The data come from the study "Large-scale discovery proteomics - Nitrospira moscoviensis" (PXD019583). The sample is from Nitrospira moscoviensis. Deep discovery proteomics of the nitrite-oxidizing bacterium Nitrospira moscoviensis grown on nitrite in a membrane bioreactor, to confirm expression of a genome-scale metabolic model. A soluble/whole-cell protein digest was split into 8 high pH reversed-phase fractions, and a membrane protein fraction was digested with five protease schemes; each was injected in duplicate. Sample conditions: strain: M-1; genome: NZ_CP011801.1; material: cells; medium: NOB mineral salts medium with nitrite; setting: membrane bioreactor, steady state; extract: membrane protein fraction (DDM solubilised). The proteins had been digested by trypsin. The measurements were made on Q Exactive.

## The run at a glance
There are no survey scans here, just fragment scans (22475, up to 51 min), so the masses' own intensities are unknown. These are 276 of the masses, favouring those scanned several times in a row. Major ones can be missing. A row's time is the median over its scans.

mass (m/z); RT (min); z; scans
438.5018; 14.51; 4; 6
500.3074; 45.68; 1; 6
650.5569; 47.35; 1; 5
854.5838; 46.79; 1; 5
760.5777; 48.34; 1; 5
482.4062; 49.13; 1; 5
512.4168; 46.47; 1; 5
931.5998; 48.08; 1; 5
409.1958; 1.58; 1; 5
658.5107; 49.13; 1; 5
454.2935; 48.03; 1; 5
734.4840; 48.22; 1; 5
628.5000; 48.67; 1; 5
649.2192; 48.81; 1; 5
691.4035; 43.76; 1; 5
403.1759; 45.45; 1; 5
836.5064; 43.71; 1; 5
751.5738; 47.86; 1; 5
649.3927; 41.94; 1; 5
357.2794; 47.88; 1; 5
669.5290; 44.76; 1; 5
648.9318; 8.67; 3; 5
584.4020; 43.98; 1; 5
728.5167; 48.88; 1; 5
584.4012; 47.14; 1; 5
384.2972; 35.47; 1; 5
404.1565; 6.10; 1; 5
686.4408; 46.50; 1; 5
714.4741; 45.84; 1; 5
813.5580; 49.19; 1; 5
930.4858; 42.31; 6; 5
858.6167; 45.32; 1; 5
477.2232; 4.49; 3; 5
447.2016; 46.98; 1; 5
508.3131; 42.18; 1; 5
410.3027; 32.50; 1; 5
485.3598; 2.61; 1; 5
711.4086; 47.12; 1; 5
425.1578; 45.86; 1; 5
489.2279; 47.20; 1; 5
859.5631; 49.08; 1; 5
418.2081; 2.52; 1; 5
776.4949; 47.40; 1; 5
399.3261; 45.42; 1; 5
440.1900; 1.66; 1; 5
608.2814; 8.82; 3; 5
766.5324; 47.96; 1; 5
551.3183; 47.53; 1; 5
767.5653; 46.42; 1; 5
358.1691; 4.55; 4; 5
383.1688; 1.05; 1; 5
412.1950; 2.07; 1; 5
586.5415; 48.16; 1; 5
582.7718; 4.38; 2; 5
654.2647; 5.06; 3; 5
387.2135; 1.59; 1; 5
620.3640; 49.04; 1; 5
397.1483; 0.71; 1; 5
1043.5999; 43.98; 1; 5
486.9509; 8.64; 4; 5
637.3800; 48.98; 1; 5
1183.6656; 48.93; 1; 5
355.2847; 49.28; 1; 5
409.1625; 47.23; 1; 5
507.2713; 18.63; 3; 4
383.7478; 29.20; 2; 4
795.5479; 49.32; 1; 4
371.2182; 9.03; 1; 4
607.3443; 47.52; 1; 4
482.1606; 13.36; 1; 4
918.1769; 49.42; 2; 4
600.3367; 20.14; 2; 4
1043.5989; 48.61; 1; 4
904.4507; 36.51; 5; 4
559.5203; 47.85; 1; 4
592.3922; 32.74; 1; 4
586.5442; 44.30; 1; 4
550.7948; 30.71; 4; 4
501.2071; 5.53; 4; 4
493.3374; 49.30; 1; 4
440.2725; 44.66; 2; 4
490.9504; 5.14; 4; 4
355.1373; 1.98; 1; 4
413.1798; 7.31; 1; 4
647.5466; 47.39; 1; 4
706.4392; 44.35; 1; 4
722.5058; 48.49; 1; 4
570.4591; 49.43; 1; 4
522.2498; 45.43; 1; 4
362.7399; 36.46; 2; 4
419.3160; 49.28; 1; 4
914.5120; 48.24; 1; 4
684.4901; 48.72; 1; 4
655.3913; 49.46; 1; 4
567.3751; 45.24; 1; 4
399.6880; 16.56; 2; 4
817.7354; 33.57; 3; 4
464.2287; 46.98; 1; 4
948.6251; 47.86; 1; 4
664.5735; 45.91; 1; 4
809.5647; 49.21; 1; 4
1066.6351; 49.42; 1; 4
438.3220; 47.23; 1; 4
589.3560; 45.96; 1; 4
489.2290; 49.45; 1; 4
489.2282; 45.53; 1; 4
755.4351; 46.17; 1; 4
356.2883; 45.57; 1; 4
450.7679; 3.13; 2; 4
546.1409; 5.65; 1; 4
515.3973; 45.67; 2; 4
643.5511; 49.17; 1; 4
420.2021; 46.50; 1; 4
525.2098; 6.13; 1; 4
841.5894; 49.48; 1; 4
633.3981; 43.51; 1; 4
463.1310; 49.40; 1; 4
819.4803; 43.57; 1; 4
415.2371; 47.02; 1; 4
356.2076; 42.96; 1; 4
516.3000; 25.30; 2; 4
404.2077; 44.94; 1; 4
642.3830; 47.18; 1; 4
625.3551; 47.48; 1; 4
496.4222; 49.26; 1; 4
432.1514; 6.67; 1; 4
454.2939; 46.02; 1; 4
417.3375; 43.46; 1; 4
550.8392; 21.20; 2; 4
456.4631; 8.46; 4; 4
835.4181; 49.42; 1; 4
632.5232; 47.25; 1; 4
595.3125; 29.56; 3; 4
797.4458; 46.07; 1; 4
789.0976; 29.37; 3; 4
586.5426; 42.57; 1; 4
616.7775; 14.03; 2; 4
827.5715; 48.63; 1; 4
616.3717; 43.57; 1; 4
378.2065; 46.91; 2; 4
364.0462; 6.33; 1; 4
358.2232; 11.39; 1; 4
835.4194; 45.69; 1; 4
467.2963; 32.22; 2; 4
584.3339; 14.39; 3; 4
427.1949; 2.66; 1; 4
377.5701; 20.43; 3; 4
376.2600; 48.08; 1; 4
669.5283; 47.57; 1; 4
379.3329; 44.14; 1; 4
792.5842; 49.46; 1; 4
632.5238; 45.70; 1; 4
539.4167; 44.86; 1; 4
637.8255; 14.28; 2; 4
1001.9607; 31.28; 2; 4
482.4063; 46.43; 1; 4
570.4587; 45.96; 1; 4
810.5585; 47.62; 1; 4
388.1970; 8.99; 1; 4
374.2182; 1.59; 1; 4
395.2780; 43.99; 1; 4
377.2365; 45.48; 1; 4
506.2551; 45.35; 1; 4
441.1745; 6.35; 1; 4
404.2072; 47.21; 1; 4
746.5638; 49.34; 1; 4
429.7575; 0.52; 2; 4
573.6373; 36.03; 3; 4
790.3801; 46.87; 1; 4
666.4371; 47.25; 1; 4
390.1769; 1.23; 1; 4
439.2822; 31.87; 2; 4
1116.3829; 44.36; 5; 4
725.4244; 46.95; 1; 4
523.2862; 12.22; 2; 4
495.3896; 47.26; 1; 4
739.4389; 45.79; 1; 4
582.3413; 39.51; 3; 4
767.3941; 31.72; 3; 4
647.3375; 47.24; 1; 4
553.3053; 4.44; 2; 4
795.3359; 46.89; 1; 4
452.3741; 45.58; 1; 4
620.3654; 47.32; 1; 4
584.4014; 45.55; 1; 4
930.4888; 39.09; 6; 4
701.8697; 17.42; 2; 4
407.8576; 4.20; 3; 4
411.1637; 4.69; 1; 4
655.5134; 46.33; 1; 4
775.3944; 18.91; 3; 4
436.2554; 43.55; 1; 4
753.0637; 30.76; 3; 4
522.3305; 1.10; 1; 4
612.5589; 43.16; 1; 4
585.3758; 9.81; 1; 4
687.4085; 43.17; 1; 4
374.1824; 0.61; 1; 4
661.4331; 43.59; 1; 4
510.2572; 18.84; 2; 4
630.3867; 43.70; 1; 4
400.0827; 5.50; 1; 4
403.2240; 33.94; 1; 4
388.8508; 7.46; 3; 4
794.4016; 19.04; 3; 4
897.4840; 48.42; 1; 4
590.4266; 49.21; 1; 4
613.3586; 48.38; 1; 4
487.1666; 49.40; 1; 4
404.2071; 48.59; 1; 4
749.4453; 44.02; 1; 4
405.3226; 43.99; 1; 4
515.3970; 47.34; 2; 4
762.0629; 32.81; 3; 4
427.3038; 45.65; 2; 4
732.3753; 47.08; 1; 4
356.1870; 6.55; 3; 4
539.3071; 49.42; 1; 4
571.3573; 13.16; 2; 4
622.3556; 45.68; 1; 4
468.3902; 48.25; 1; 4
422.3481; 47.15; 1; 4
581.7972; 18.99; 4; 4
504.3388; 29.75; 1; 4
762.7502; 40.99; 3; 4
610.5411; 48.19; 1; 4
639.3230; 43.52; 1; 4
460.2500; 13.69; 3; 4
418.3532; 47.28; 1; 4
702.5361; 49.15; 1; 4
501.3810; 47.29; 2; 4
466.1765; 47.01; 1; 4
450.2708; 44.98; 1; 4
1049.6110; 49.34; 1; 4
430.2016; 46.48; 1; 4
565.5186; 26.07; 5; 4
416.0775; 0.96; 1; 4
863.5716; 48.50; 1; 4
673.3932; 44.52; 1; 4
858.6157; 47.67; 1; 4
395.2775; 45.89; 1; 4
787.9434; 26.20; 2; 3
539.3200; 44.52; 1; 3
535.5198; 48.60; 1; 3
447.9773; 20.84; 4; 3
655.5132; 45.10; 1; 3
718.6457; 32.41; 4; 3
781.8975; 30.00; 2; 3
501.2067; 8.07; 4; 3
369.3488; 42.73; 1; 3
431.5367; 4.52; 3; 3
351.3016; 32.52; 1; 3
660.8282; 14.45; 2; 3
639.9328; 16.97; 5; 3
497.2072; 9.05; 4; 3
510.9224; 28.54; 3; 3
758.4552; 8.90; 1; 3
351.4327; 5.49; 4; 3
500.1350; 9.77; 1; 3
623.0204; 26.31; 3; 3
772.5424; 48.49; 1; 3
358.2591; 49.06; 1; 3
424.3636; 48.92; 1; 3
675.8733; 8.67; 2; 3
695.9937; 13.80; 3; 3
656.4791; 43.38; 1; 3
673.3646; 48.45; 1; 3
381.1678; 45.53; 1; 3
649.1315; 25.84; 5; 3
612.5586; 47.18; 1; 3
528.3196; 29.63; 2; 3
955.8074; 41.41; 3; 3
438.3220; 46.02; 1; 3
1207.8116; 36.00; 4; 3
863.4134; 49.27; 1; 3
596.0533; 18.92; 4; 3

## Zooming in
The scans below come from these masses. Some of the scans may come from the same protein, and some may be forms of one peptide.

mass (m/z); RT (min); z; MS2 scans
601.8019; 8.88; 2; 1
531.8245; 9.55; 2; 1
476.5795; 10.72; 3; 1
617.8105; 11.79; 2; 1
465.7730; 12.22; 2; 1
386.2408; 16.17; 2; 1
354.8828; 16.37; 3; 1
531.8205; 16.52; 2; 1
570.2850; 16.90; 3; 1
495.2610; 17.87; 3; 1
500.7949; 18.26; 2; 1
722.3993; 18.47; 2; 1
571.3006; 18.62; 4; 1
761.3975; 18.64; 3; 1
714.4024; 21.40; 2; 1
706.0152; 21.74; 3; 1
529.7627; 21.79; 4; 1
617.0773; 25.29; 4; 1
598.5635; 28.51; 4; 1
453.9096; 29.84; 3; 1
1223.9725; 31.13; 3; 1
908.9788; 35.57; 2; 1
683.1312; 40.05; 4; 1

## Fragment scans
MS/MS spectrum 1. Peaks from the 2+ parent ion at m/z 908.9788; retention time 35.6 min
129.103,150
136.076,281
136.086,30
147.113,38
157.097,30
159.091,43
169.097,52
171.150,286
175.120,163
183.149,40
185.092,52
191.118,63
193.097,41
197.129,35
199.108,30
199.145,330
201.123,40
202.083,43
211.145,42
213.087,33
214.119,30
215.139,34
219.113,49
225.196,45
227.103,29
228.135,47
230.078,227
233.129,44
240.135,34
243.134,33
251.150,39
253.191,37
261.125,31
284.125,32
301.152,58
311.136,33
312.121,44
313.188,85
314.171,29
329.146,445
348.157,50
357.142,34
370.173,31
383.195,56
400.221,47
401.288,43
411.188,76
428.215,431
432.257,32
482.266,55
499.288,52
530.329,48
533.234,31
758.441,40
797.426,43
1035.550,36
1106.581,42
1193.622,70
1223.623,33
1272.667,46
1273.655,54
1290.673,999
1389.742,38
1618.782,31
Peak assignments:
175.120 y1
401.288 y3
530.329 y4
758.441 y6
1035.550 y8
1106.581 y9
1193.622 y10
1290.673 y11
1389.742 y12
199.145 b2
313.188 b3
428.215 b4
1272.667 y11-H2O
1273.655 y11-NH3
411.188 b4-NH3
171.150 a2
400.221 a4
157.097 int. PS-CO
185.092 int. PS
197.129 int. VP
202.083 int. ND-CO
214.119 int. VN
215.139 int. EL-CO
230.078 int. ND
243.134 int. EL
329.146 int. VND
370.173 int. PSAN
533.234 int. PSANY
136.076 imm Y
Putative peptide: VVNDVPSANYVEELLR - very high
From: HD/PDEase domain-containing protein (NITMOv2_3545, A0A0K2GH56)

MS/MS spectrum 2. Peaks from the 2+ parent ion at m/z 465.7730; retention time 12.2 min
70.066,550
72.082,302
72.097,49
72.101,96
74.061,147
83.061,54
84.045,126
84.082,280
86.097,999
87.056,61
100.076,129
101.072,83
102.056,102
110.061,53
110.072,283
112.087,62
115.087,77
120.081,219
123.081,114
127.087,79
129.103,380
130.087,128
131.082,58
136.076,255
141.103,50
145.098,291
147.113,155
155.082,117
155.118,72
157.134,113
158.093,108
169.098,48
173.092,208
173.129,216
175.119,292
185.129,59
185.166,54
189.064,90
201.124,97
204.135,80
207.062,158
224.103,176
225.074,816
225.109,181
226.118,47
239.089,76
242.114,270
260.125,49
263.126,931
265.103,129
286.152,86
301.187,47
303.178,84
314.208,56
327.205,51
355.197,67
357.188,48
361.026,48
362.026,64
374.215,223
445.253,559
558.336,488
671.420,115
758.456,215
Peak assignments:
175.119 y1
303.178 y3
374.215 y4
445.253 y5
558.336 y6
671.420 y7
758.456 y8
173.092 b2
260.125 b3
158.093 y1-NH3
286.152 y3-NH3
357.188 y4-NH3
155.082 b2-H2O
242.114 b3-H2O
355.197 b4-H2O
145.098 a2
314.208 int. SIL
74.061 imm T
86.097 imm L/I
112.087 imm R-NH3
Putative peptide: ATSILAAGAR - very high
From: Uncharacterized protein (NITMOv2_4623, A0A0K2GJG6)

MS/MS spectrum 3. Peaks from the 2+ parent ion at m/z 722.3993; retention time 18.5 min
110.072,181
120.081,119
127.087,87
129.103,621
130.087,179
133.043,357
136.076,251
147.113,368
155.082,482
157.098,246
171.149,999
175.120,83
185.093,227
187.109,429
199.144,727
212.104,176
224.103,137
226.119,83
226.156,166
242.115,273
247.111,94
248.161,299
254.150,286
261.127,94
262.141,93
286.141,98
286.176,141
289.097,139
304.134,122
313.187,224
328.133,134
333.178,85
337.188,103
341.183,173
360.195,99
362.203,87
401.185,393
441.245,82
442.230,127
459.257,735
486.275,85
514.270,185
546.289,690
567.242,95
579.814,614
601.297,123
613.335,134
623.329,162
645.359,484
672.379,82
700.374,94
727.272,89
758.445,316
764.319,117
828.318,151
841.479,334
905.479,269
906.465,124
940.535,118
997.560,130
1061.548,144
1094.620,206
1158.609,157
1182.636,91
Peak assignments:
147.113 y1
248.161 y2
362.203 y3
459.257 y4
546.289 y5
645.359 y6
758.445 y7
905.479 y8
579.814 y11²⁺
623.329 y12²⁺
199.144 b2
286.176 b3
129.103 y1-H2O
130.087 y1-NH3
441.245 y4-H2O
442.230 y4-NH3
841.479 y8-CH4SO
1094.620 y11-CH4SO
171.149 a2
127.087 int. PG-CO
155.082 int. PG
157.098 int. GV
185.093 int. SP
187.109 int. VS
212.104 int. PN
224.103 int. SPG-H2O
242.115 int. SPG
247.111 int. VM[Oxidation]
254.150 int. PGV
261.127 int. M[Oxidation]I
304.134 int. GVM[Oxidation]
341.183 int. VSPG
360.195 int. VM[Oxidation]I
401.185 int. PGVM[Oxidation]
514.270 int. PGVM[Oxidation]I
613.335 int. PGVM[Oxidation]IV
Putative peptide: VVSPGVM[Oxidation]IVSPNTK - very high
From: Putative General secretion pathway protein D (NITMOv2_3369, A0A0K2GFN2)

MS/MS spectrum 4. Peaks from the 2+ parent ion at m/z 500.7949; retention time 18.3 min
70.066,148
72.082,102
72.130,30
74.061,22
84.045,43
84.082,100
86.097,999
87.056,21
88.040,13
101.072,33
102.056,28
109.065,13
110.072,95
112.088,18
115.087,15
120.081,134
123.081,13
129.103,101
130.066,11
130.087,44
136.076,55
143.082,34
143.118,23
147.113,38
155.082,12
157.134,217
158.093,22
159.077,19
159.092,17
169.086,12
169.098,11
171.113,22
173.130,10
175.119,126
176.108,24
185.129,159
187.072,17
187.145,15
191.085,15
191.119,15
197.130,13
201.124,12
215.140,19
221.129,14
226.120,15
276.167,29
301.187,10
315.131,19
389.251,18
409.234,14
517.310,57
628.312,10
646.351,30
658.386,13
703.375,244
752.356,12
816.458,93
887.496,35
Peak assignments:
175.119 y1
276.167 y2
389.251 y3
517.310 y4
646.351 y5
703.375 y6
816.458 y7
887.496 y8
185.129 b2
158.093 y1-NH3
157.134 a2
143.118 int. IG-CO
159.077 int. GE-CO
171.113 int. IG
187.072 int. GE
187.145 int. LT-CO
197.130 int. LT-H2O
215.140 int. LT
315.131 int. GEQ
74.061 imm T
84.045 imm E-H2O
86.097 imm L/I
101.072 imm Q
102.056 imm E
112.088 imm R-NH3
Putative peptide: LAIGEQLTR - very high
From: HTH cro/C1-type domain-containing protein (NITMOv2_1377, A0A0K2GAA3)

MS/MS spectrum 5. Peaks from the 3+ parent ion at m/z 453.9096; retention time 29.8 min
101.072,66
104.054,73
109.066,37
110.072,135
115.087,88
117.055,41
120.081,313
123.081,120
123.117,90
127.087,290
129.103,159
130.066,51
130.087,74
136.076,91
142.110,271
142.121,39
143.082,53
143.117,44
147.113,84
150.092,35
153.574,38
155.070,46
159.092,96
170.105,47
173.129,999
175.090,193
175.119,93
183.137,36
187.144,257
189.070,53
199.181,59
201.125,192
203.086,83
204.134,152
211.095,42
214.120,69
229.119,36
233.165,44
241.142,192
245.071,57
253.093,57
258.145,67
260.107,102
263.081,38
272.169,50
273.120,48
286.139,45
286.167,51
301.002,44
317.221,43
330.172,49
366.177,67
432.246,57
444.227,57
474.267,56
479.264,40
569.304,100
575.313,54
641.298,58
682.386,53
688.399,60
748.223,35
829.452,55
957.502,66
Peak assignments:
147.113 y1
204.134 y2
317.221 y3
432.246 y4
569.304 y5
682.386 y6
829.452 y7
957.502 y9
479.264 y9²⁺
201.125 b2
129.103 y1-H2O
130.087 y1-NH3
173.129 a2
260.107 int. AMG
286.139 int. DLG
366.177 int. LHD
104.054 imm M
110.072 imm H
120.081 imm F
Putative peptide: SLAMGAFLHDLGK - very high
From: Putative Response regulator with HD domain (NITMOv2_1447, A0A0K2GAG8)
Probably co-isolated: AAAMVLIITGNVGK [z=3] - b2 143.082, b3 214.120, b5 444.227, y5 474.267, y6 575.313, y7 688.399

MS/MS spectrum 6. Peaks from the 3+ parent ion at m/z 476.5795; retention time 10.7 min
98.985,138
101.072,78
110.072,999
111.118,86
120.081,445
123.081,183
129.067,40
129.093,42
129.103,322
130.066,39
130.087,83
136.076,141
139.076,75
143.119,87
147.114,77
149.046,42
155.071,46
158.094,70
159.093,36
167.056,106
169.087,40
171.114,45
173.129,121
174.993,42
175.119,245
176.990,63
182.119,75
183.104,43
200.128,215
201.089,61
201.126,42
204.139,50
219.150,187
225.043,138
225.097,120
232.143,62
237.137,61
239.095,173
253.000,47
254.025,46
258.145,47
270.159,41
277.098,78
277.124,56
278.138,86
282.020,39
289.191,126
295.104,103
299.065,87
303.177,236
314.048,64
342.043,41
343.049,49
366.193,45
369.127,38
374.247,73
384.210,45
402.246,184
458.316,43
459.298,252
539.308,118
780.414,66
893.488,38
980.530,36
Peak assignments:
175.119 y1
232.143 y2
303.177 y3
402.246 y4
539.308 y5
270.159 y5²⁺
384.210 b3
158.094 y1-NH3
780.414 y8-CH4SO
980.530 y10-CH4SO
366.193 b3-H2O
219.150 a2
258.145 int. SLG
110.072 imm H
120.081 imm F
Putative peptide: FVHSLGTM[Oxidation]HVAGR - very high
From: HD/PDEase domain-containing protein (NITMOv2_3545, A0A0K2GH56)

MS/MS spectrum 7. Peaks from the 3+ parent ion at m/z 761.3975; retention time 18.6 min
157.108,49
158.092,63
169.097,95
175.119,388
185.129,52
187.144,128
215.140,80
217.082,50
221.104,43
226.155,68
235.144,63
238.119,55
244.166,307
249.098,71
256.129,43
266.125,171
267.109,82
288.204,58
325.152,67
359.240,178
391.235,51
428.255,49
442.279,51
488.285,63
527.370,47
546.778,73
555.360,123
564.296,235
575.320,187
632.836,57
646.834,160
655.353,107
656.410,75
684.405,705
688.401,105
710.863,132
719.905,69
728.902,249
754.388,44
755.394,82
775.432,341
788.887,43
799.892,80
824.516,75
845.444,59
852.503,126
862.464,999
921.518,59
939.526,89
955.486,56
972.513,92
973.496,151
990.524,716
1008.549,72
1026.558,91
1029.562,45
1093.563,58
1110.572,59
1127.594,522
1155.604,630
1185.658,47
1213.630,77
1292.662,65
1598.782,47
Peak assignments:
175.119 y1
288.204 y2
359.240 y3
488.285 y4
575.320 y5
688.401 y6
775.432 y7
862.464 y8
990.524 y9
1127.594 y10
564.296 y10²⁺
1598.782 y15
799.892 y15²⁺
442.279 b4
555.360 b5
684.405 b6
391.235 b7²⁺
852.503 b8
939.526 b9
1026.558 b10
1155.604 b11
1292.662 b12
646.834 b12²⁺
710.863 b13²⁺
754.388 b14²⁺
157.108 y1-H2O
158.092 y1-NH3
845.444 y8-NH3
972.513 y9-H2O
973.496 y9-NH3
921.518 b9-H2O
1008.549 b10-H2O
788.887 b15-H2O²⁺
527.370 a5
656.410 a6
755.394 parent-H2O³⁺
169.097 int. PA
185.129 int. AL
187.144 int. LT-CO
215.140 int. LT
217.082 int. SE
238.119 int. PAS-H2O
249.098 int. EH-H2O
256.129 int. PAS
266.125 int. HQ
267.109 int. EH
Putative peptide: RALTIEPASSEHQSSLSEAIR - very high
From: Putative General secretion pathway protein D (NITMOv2_3369, A0A0K2GFN2)

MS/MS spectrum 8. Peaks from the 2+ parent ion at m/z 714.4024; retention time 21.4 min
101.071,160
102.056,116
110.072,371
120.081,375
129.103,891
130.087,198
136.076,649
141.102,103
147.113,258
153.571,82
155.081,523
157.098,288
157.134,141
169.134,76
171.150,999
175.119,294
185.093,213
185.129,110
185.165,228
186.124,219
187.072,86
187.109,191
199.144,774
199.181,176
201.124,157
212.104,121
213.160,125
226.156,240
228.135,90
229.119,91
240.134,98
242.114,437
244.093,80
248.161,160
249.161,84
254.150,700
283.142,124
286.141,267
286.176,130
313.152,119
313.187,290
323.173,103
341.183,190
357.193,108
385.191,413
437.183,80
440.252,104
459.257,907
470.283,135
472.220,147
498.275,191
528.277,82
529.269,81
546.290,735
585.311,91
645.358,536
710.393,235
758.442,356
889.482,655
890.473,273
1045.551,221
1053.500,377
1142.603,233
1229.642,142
Relative to scan 3, the neutral mass is about 15.99 Da lighter. Recurring here: that scan's b2, b3, y1, y2, y4, y5, y6 and y7. Shifted by that mass: scan 3's y8 to 889.482.
Peak assignments:
147.113 y1
248.161 y2
459.257 y4
546.290 y5
645.358 y6
758.442 y7
889.482 y8
199.144 b2
286.176 b3
440.252 b5
129.103 y1-H2O
130.087 y1-NH3
528.277 y5-H2O
171.150 a2
242.114 int. SPG
254.150 int. PGV
313.152 int. PNT
341.183 int. VSPG
385.191 int. PGVM
498.275 int. PGVMI
Putative peptide: VVSPGVMIVSPNTK - very high
From: Putative General secretion pathway protein D (NITMOv2_3369, A0A0K2GFN2)

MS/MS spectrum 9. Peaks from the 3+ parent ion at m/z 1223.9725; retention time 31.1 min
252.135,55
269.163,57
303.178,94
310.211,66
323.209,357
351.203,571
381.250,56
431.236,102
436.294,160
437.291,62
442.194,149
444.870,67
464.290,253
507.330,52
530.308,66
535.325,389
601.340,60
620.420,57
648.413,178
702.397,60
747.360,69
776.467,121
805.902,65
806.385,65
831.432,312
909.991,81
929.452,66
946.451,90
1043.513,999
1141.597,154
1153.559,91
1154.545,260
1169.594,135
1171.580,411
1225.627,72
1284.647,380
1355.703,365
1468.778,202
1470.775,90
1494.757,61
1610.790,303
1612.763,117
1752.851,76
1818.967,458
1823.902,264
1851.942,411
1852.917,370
Peak assignments:
303.178 y3
431.236 y4
530.308 y5
601.340 y6
702.397 y7
831.432 y8
946.451 y9
1043.513 y10
1171.580 y11
1284.647 y12
1355.703 y13
1468.778 y14
1818.967 y18
909.991 y18²⁺
1610.790 b18
805.902 b18²⁺
1752.851 b20
1851.942 b21
1153.559 y11-H2O
1154.545 y11-NH3
252.135 int. PGP
310.211 int. PVL
351.203 int. VPGP
381.250 int. PVLA
442.194 int. PAGTN[Deamidated]
464.290 int. PGPVL
535.325 int. PGPVLA
Putative peptide: GALPAGTN[Deamidated]GSAGSRPLSDAAVPGPVLAIQPDETAVQAGR - low
From: Putative General secretion pathway protein D (NITMOv2_3369, A0A0K2GFN2), if the peptide is right

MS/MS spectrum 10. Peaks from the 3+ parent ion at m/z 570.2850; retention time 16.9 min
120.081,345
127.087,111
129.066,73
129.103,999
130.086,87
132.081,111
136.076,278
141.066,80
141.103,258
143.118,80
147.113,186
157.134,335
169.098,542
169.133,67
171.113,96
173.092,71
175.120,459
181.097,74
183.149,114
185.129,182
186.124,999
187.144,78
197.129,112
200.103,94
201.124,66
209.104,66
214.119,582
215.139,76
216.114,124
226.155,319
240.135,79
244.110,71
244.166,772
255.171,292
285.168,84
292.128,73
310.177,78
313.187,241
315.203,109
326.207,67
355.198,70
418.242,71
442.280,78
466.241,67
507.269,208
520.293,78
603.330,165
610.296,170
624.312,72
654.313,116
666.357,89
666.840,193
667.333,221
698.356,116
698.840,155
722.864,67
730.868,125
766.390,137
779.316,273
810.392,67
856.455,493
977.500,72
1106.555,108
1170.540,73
Peak assignments:
175.120 y1
507.269 y5
654.313 y6
698.840 y13²⁺
185.129 b2
313.187 b3
666.840 y13-CH4SO²⁺
157.134 a2
120.081 imm F
Putative peptide: LAQLGRTDEAM[Oxidation]GGFAR - high
From: Putative General secretion pathway protein D (NITMOv2_3369, A0A0K2GFN2)

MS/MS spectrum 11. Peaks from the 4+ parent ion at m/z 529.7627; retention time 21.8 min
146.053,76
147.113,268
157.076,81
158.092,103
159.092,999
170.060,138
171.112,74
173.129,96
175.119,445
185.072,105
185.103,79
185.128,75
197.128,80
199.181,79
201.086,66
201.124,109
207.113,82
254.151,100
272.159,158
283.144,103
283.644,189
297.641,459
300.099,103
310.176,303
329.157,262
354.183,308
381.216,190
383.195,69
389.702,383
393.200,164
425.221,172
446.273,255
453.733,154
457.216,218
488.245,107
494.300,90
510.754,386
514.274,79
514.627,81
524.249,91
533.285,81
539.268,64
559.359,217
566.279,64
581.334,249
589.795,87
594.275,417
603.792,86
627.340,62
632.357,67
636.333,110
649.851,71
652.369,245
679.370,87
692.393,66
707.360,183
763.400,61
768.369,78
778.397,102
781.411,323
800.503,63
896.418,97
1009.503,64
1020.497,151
Peak assignments:
147.113 y1
310.176 y2
381.216 y3
494.300 y4
581.334 y5
652.369 y6
781.411 y7
329.157 b3
457.216 b4
594.275 b5
297.641 b5²⁺
707.360 b6
354.183 b6²⁺
778.397 b7
389.702 b7²⁺
425.221 b8²⁺
453.733 b9²⁺
1020.497 b10
510.754 b10²⁺
603.792 b11²⁺
763.400 y7-H2O
566.279 a5
679.370 a6
173.129 int. SL-CO
185.128 int. LA
201.086 int. EA
201.124 int. SL
254.151 int. ASL-H2O
272.159 int. ASL
159.092 imm W
Putative peptide: RGDQHLAAGNWEEASLAYK - very high
From: Putative General secretion pathway protein D (NITMOv2_3369, A0A0K2GFN2)

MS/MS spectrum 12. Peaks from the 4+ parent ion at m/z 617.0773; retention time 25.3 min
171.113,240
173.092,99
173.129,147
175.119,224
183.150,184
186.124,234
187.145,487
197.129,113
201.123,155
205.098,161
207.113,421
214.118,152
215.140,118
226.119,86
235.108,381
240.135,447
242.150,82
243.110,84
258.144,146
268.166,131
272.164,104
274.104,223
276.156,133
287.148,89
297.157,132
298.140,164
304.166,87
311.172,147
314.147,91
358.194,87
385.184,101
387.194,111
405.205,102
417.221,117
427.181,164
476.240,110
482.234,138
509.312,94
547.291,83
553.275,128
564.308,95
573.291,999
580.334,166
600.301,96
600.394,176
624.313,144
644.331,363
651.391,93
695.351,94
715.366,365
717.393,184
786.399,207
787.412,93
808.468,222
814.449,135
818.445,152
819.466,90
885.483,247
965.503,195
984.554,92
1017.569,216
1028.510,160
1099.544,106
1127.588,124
Peak assignments: no ion series assigned
Putative peptide: unknown

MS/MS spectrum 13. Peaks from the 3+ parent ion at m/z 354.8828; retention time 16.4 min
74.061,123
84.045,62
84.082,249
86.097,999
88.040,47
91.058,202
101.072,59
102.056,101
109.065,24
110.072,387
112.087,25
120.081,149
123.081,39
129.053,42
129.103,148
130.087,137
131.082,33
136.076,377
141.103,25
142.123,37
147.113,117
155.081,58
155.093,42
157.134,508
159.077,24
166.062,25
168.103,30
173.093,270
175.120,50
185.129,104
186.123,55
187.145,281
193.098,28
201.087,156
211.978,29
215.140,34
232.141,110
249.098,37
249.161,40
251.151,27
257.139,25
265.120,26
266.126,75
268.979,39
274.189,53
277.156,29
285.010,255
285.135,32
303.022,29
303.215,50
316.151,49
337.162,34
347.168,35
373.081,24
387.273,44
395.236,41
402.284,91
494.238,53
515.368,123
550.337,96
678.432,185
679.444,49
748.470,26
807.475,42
Peak assignments:
147.113 y1
74.061 y1²⁺
303.215 y2
402.284 y3
515.368 y4
678.432 y5
807.475 y6
185.129 b2
129.103 y1-H2O
130.087 y1-NH3
395.236 y6-H2O²⁺
157.134 a2
173.093 int. AE-CO
201.087 int. AE
249.161 int. YL-CO
277.156 int. YL
84.045 imm E-H2O
84.082 imm K-NH3
86.097 imm L/I
102.056 imm E
112.087 imm R-NH3
136.076 imm Y
Putative peptide: ALAEYLVRK - very high
From: Lipoprotein (NITMOv2_1176, A0A0K2GAH5)

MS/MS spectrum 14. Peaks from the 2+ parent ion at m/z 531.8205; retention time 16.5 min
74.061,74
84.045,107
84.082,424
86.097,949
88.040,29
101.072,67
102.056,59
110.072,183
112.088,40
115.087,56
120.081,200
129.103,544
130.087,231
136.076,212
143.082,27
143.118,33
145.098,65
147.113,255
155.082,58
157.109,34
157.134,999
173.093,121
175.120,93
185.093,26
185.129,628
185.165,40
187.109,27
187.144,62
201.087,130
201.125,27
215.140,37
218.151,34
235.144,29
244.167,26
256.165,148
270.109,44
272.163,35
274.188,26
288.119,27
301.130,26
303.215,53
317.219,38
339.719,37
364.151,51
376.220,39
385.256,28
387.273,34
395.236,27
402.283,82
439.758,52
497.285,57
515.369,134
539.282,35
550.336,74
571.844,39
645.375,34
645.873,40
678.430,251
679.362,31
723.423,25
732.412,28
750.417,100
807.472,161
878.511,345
Same neutral mass as scan 13, in a different charge state and at about the same time. The peaks in common include scan 13's b2, y1, y2, y3, y4, y5 and y6.
Peak assignments:
147.113 y1
303.215 y2
402.283 y3
515.369 y4
678.430 y5
339.719 y5²⁺
807.472 y6
878.511 y7
439.758 y7²⁺
185.129 b2
256.165 b3
129.103 y1-H2O
130.087 y1-NH3
385.256 y3-NH3
395.236 y6-H2O²⁺
157.134 a2
173.093 int. AE-CO
201.087 int. AE
364.151 int. AEY
84.045 imm E-H2O
84.082 imm K-NH3
86.097 imm L/I
102.056 imm E
112.088 imm R-NH3
136.076 imm Y
Putative peptide: ALAEYLVRK - very high
From: Lipoprotein (NITMOv2_1176, A0A0K2GAH5)

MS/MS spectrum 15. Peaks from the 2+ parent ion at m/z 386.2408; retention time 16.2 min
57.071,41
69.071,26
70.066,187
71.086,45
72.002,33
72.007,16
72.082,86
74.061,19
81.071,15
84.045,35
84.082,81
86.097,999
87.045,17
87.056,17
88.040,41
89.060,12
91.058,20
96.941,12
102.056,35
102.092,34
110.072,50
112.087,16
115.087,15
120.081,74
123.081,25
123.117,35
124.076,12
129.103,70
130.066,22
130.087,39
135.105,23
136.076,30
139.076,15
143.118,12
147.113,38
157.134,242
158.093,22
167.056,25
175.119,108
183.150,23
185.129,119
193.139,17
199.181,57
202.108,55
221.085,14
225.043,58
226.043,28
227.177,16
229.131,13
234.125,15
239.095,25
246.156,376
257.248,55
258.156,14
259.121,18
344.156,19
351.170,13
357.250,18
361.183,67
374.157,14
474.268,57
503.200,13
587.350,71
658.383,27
Peak assignments:
175.119 y1
246.156 y2
361.183 y3
474.268 y4
587.350 y5
658.383 y6
185.129 b2
158.093 y1-NH3
229.131 y2-NH3
344.156 y3-NH3
157.134 a2
199.181 int. II-CO
227.177 int. II
86.097 imm L/I
88.040 imm D
112.087 imm R-NH3
Putative peptide: LAIIDAR - very high
From: Putative General secretion pathway protein D (NITMOv2_3369, A0A0K2GFN2)

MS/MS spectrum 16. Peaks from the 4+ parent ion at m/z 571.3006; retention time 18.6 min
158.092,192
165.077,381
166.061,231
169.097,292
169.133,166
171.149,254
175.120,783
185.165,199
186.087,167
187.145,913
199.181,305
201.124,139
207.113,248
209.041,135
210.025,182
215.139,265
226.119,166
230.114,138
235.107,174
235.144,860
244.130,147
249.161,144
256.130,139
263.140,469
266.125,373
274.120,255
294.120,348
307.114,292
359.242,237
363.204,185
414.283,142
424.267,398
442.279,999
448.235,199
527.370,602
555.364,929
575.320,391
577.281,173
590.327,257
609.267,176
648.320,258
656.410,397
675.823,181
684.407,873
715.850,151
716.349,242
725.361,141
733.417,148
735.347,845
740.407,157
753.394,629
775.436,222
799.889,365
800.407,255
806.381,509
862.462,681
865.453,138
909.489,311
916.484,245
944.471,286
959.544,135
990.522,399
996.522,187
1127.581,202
The same neutral mass as scan 7, at another charge and at about the same time. Shared peaks include that scan's y1, y3, y5, y7, y8, y9, y10 and y15²⁺.
Peak assignments:
175.120 y1
359.242 y3
575.320 y5
775.436 y7
862.462 y8
990.522 y9
1127.581 y10
715.850 y13²⁺
799.889 y15²⁺
442.279 b4
555.364 b5
684.407 b6
158.092 y1-NH3
424.267 b4-H2O
414.283 a4
527.370 a5
656.410 a6
256.130 int. PAS
609.267 int. PASSEH
716.349 y13²⁺ iso1
Putative peptide: RALTIEPASSEHQSSLSEAIR - very high
From: Putative General secretion pathway protein D (NITMOv2_3369, A0A0K2GFN2)

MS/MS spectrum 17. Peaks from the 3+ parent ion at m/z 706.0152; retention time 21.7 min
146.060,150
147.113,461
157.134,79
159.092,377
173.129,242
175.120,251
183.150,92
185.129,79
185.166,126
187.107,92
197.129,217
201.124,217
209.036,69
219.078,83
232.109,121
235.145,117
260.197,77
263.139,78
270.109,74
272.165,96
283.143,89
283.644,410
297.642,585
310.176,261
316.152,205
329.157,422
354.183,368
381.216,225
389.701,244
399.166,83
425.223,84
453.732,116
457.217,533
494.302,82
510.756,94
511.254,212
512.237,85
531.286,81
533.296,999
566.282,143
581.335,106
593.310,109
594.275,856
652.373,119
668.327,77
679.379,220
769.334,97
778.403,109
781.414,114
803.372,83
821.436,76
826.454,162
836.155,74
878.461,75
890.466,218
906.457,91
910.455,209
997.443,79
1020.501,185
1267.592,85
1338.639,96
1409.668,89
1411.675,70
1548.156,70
The same neutral mass as scan 11, in a different charge state and at about the same time. Shared peaks include that scan's b10²⁺, y1, y2, y3, y4, y5, y6 and y7.
Peak assignments:
147.113 y1
310.176 y2
381.216 y3
494.302 y4
581.335 y5
652.373 y6
781.414 y7
910.455 y8
1267.592 y11
1338.639 y12
1409.668 y13
329.157 b3
457.217 b4
594.275 b5
297.642 b5²⁺
354.183 b6²⁺
778.403 b7
389.701 b7²⁺
425.223 b8²⁺
906.457 b9
453.732 b9²⁺
1020.501 b10
510.756 b10²⁺
566.282 a5
878.461 a9
157.134 int. LA-CO
173.129 int. SL-CO
185.129 int. LA
201.124 int. SL
159.092 imm W
Putative peptide: RGDQHLAAGNWEEASLAYK - very high
From: Putative General secretion pathway protein D (NITMOv2_3369, A0A0K2GFN2)

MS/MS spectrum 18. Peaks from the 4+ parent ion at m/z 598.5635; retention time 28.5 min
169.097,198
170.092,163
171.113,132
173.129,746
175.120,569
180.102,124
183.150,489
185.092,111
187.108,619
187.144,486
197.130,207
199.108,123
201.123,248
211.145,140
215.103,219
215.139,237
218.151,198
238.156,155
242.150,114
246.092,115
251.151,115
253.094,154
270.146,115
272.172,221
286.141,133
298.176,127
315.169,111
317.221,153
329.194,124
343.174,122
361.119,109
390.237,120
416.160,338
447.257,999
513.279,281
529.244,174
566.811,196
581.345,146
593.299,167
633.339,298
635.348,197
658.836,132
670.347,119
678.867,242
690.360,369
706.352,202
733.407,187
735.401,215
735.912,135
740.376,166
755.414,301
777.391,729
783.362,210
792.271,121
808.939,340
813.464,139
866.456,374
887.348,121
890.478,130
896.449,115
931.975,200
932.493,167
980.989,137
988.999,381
Peak assignments:
175.120 y1
813.464 y7
635.348 y10²⁺
678.867 y11²⁺
735.401 y12²⁺
808.939 y13²⁺
866.456 y14²⁺
931.975 y15²⁺
988.999 y16²⁺
215.139 b2
670.347 y11-NH3²⁺
197.130 b2-H2O
298.176 b3-H2O
187.144 a2
315.169 int. TVN
361.119 int. NMD
Putative peptide: ITTVNMDFLSHYRPQTNVVR - very high
From: Uncharacterized protein (NITMOv2_4623, A0A0K2GJG6)

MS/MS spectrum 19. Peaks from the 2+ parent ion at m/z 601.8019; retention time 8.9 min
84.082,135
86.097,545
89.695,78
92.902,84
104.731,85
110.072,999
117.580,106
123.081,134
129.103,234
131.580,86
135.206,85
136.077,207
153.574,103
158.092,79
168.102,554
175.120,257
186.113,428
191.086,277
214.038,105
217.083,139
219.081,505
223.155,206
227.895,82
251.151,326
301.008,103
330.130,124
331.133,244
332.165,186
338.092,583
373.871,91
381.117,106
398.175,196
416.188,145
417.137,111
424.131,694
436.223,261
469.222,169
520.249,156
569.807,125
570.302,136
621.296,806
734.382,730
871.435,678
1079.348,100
Peak assignments:
175.120 y1
520.249 y5
621.296 y6
734.382 y7
871.435 y8
436.223 y8²⁺
219.081 b2
332.165 b3
469.222 b4
158.092 y1-NH3
416.188 y4-NH3
191.086 a2
569.807 parent-CH4SO²⁺
223.155 int. IH-CO
251.151 int. IH
86.097 imm L/I
110.072 imm H
Putative peptide: M[Oxidation]AIHLTSGSNR - very high
From: HTH cro/C1-type domain-containing protein (NITMOv2_1377, A0A0K2GAA3)

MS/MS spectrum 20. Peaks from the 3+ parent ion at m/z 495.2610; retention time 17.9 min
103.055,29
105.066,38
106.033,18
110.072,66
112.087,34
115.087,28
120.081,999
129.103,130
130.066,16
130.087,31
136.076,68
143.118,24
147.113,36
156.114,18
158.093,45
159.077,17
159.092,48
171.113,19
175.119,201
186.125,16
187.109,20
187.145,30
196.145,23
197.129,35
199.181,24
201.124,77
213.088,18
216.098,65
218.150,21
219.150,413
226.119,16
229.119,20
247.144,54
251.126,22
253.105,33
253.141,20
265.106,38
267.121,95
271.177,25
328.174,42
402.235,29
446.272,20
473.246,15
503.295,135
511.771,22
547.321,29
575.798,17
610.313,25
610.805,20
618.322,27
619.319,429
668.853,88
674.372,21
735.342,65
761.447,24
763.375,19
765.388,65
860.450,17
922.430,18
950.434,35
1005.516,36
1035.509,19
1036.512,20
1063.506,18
Peak assignments:
175.119 y1
446.272 y4
503.295 y5
618.322 y6
765.388 y7
511.771 y9²⁺
575.798 y10²⁺
619.319 y11²⁺
668.853 y12²⁺
247.144 b2
158.093 y1-NH3
271.177 y2-NH3
1005.516 y9-NH3
610.313 y11-H2O²⁺
610.805 y11-NH3²⁺
219.150 a2
159.077 int. SA
187.109 int. VS
216.098 int. SQ
473.246 int. SQTR
112.087 imm R-NH3
120.081 imm F
Putative peptide: FVSQTRFDGSALR - very high
From: Lipoprotein (NITMOv2_1176, A0A0K2GAH5)

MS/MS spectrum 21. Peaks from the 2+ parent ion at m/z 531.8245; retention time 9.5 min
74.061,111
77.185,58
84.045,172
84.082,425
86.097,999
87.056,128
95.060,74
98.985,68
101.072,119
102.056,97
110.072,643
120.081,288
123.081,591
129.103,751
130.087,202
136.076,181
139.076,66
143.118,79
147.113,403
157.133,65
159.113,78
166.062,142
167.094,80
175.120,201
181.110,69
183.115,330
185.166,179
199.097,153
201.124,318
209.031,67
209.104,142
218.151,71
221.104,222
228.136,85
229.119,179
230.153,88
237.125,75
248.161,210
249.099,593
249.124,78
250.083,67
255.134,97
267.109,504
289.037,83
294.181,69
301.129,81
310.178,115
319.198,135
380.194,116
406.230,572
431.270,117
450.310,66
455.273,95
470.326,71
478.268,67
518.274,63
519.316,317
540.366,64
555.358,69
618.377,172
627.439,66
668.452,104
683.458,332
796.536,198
Peak assignments:
147.113 y1
683.458 y6
796.536 y7
267.109 b2
380.194 b3
129.103 y1-H2O
130.087 y1-NH3
249.099 b2-H2O
102.056 a1
84.045 imm E-H2O
84.082 imm K-NH3
86.097 imm L/I
110.072 imm H
Putative peptide: EHLGPIIRK - very low
From: HD/PDEase domain-containing protein (NITMOv2_3545, A0A0K2GH56), if the peptide is right

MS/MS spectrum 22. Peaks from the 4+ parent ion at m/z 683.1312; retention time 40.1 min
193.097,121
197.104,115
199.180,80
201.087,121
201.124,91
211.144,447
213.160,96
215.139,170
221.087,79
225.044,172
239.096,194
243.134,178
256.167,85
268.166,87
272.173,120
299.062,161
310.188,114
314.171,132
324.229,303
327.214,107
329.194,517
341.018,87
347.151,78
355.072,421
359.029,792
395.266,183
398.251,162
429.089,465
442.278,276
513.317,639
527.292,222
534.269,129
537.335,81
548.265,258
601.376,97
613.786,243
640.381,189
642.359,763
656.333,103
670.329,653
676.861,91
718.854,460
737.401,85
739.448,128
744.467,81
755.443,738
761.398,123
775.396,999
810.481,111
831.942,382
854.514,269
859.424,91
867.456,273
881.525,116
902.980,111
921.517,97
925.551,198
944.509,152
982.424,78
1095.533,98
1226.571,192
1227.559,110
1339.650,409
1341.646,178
Peak assignments:
272.173 y2
329.194 y3
442.278 y4
513.317 y5
642.359 y6
755.443 y7
854.514 y8
925.551 y9
1095.533 b10
548.265 b10²⁺
1226.571 b11
613.786 b11²⁺
1339.650 b12
670.329 b12²⁺
718.854 b13²⁺
775.396 b14²⁺
831.942 b15²⁺
867.456 b16²⁺
902.980 b17²⁺
193.097 a2
201.087 int. EA
201.124 int. SL
211.144 int. LP
213.160 int. VI
215.139 int. LT
243.134 int. EI
256.167 int. LAA
314.171 int. IEA
324.229 int. LPL
327.214 int. LGR
395.266 int. PLLA
398.251 int. ALGR
Putative peptide: GYSLTGHHEIMLPLLAAAVIEALGRP - very high
From: Uncharacterized protein (NITMOv2_4623, A0A0K2GJG6)

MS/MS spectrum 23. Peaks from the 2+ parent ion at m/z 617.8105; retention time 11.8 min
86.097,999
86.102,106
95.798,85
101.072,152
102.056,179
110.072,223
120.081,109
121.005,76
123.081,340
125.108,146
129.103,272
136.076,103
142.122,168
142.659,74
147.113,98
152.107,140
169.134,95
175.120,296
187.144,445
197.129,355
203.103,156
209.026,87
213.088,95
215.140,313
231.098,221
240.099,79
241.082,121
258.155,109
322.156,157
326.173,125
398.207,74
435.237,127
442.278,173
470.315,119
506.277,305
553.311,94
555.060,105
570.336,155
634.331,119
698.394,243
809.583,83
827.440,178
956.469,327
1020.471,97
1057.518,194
Peak assignments:
175.120 y1
322.156 y2
435.237 y3
506.277 y4
634.331 y5
1020.471 y8
215.140 b2
258.155 y2-CH4SO
442.278 y4-CH4SO
570.336 y5-CH4SO
698.394 y6-CH4SO
827.440 y7-CH4SO
197.129 b2-H2O
326.173 b3-H2O
187.144 a2
203.103 int. TE-CO
213.088 int. TE-H2O
231.098 int. TE
86.097 imm L/I
101.072 imm Q
102.056 imm E
Putative peptide: LTEEQQAIM[Oxidation]R - very high
From: Putative General secretion pathway protein D (NITMOv2_3369, A0A0K2GFN2)

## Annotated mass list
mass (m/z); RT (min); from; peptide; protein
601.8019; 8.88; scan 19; M[Oxidation]AIHLTSGSNR; HTH cro/C1-type domain-containing protein (A0A0K2GAA3)
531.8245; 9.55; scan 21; EHLGPIIRK (only a guess); HD/PDEase domain-containing protein (A0A0K2GH56), if the peptide is right
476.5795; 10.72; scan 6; FVHSLGTM[Oxidation]HVAGR; HD/PDEase domain-containing protein (A0A0K2GH56)
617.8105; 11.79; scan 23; LTEEQQAIM[Oxidation]R; Putative General secretion pathway protein D (A0A0K2GFN2)
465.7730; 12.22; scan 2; ATSILAAGAR; Uncharacterized protein (A0A0K2GJG6)
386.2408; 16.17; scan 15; LAIIDAR; Putative General secretion pathway protein D (A0A0K2GFN2)
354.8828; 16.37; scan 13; ALAEYLVRK; Lipoprotein (A0A0K2GAH5)
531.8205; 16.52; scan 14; ALAEYLVRK; Lipoprotein (A0A0K2GAH5)
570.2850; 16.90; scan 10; LAQLGRTDEAM[Oxidation]GGFAR; Putative General secretion pathway protein D (A0A0K2GFN2)
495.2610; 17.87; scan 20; FVSQTRFDGSALR; Lipoprotein (A0A0K2GAH5)
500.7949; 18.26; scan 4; LAIGEQLTR; HTH cro/C1-type domain-containing protein (A0A0K2GAA3)
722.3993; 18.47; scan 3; VVSPGVM[Oxidation]IVSPNTK; Putative General secretion pathway protein D (A0A0K2GFN2)
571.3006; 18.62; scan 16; RALTIEPASSEHQSSLSEAIR; Putative General secretion pathway protein D (A0A0K2GFN2)
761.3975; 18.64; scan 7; RALTIEPASSEHQSSLSEAIR; Putative General secretion pathway protein D (A0A0K2GFN2)
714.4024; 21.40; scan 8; VVSPGVMIVSPNTK; Putative General secretion pathway protein D (A0A0K2GFN2)
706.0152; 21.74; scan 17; RGDQHLAAGNWEEASLAYK; Putative General secretion pathway protein D (A0A0K2GFN2)
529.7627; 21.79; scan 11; RGDQHLAAGNWEEASLAYK; Putative General secretion pathway protein D (A0A0K2GFN2)
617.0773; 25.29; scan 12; unassigned; -
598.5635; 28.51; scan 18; ITTVNMDFLSHYRPQTNVVR; Uncharacterized protein (A0A0K2GJG6)
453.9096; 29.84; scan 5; SLAMGAFLHDLGK; Putative Response regulator with HD domain (A0A0K2GAG8)
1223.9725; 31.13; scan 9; GALPAGTN[Deamidated]GSAGSRPLSDAAVPGPVLAIQPDETAVQAGR (only a guess); Putative General secretion pathway protein D (A0A0K2GFN2), if the peptide is right
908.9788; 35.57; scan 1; VVNDVPSANYVEELLR; HD/PDEase domain-containing protein (A0A0K2GH56)
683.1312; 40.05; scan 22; GYSLTGHHEIMLPLLAAAVIEALGRP; Uncharacterized protein (A0A0K2GJG6)

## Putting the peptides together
- Scans 1 and 6: 2 peptides of HD/PDEase domain-containing protein (NITMOv2_3545, A0A0K2GH56). These scans cover residues 74-86 and 98-113 of its 472 residues. Scan 21 may belong here too.
- Scans 2, 18 and 22: 3 peptides of Uncharacterized protein (NITMOv2_4623, A0A0K2GJG6). These scans cover residues 190-199, 279-298 and 307-332 of its 332 residues.
- Scans 3, 7, 8, 10, 11, 15, 16, 17 and 23: 6 peptides of Putative General secretion pathway protein D (NITMOv2_3369, A0A0K2GFN2). These scans cover residues 38-56, 105-125, 139-154, 172-181, 250-263 and 674-680 of its 770 residues. Scan 9 may belong here too.
- Scans 4 and 19: 2 peptides of HTH cro/C1-type domain-containing protein (NITMOv2_1377, A0A0K2GAA3). These scans cover residues 33-41 and 91-101 of its 105 residues.
- Scans 13, 14 and 20: 2 peptides of Lipoprotein (NITMOv2_1176, A0A0K2GAH5). These scans cover residues 92-100 and 193-205 of its 207 residues.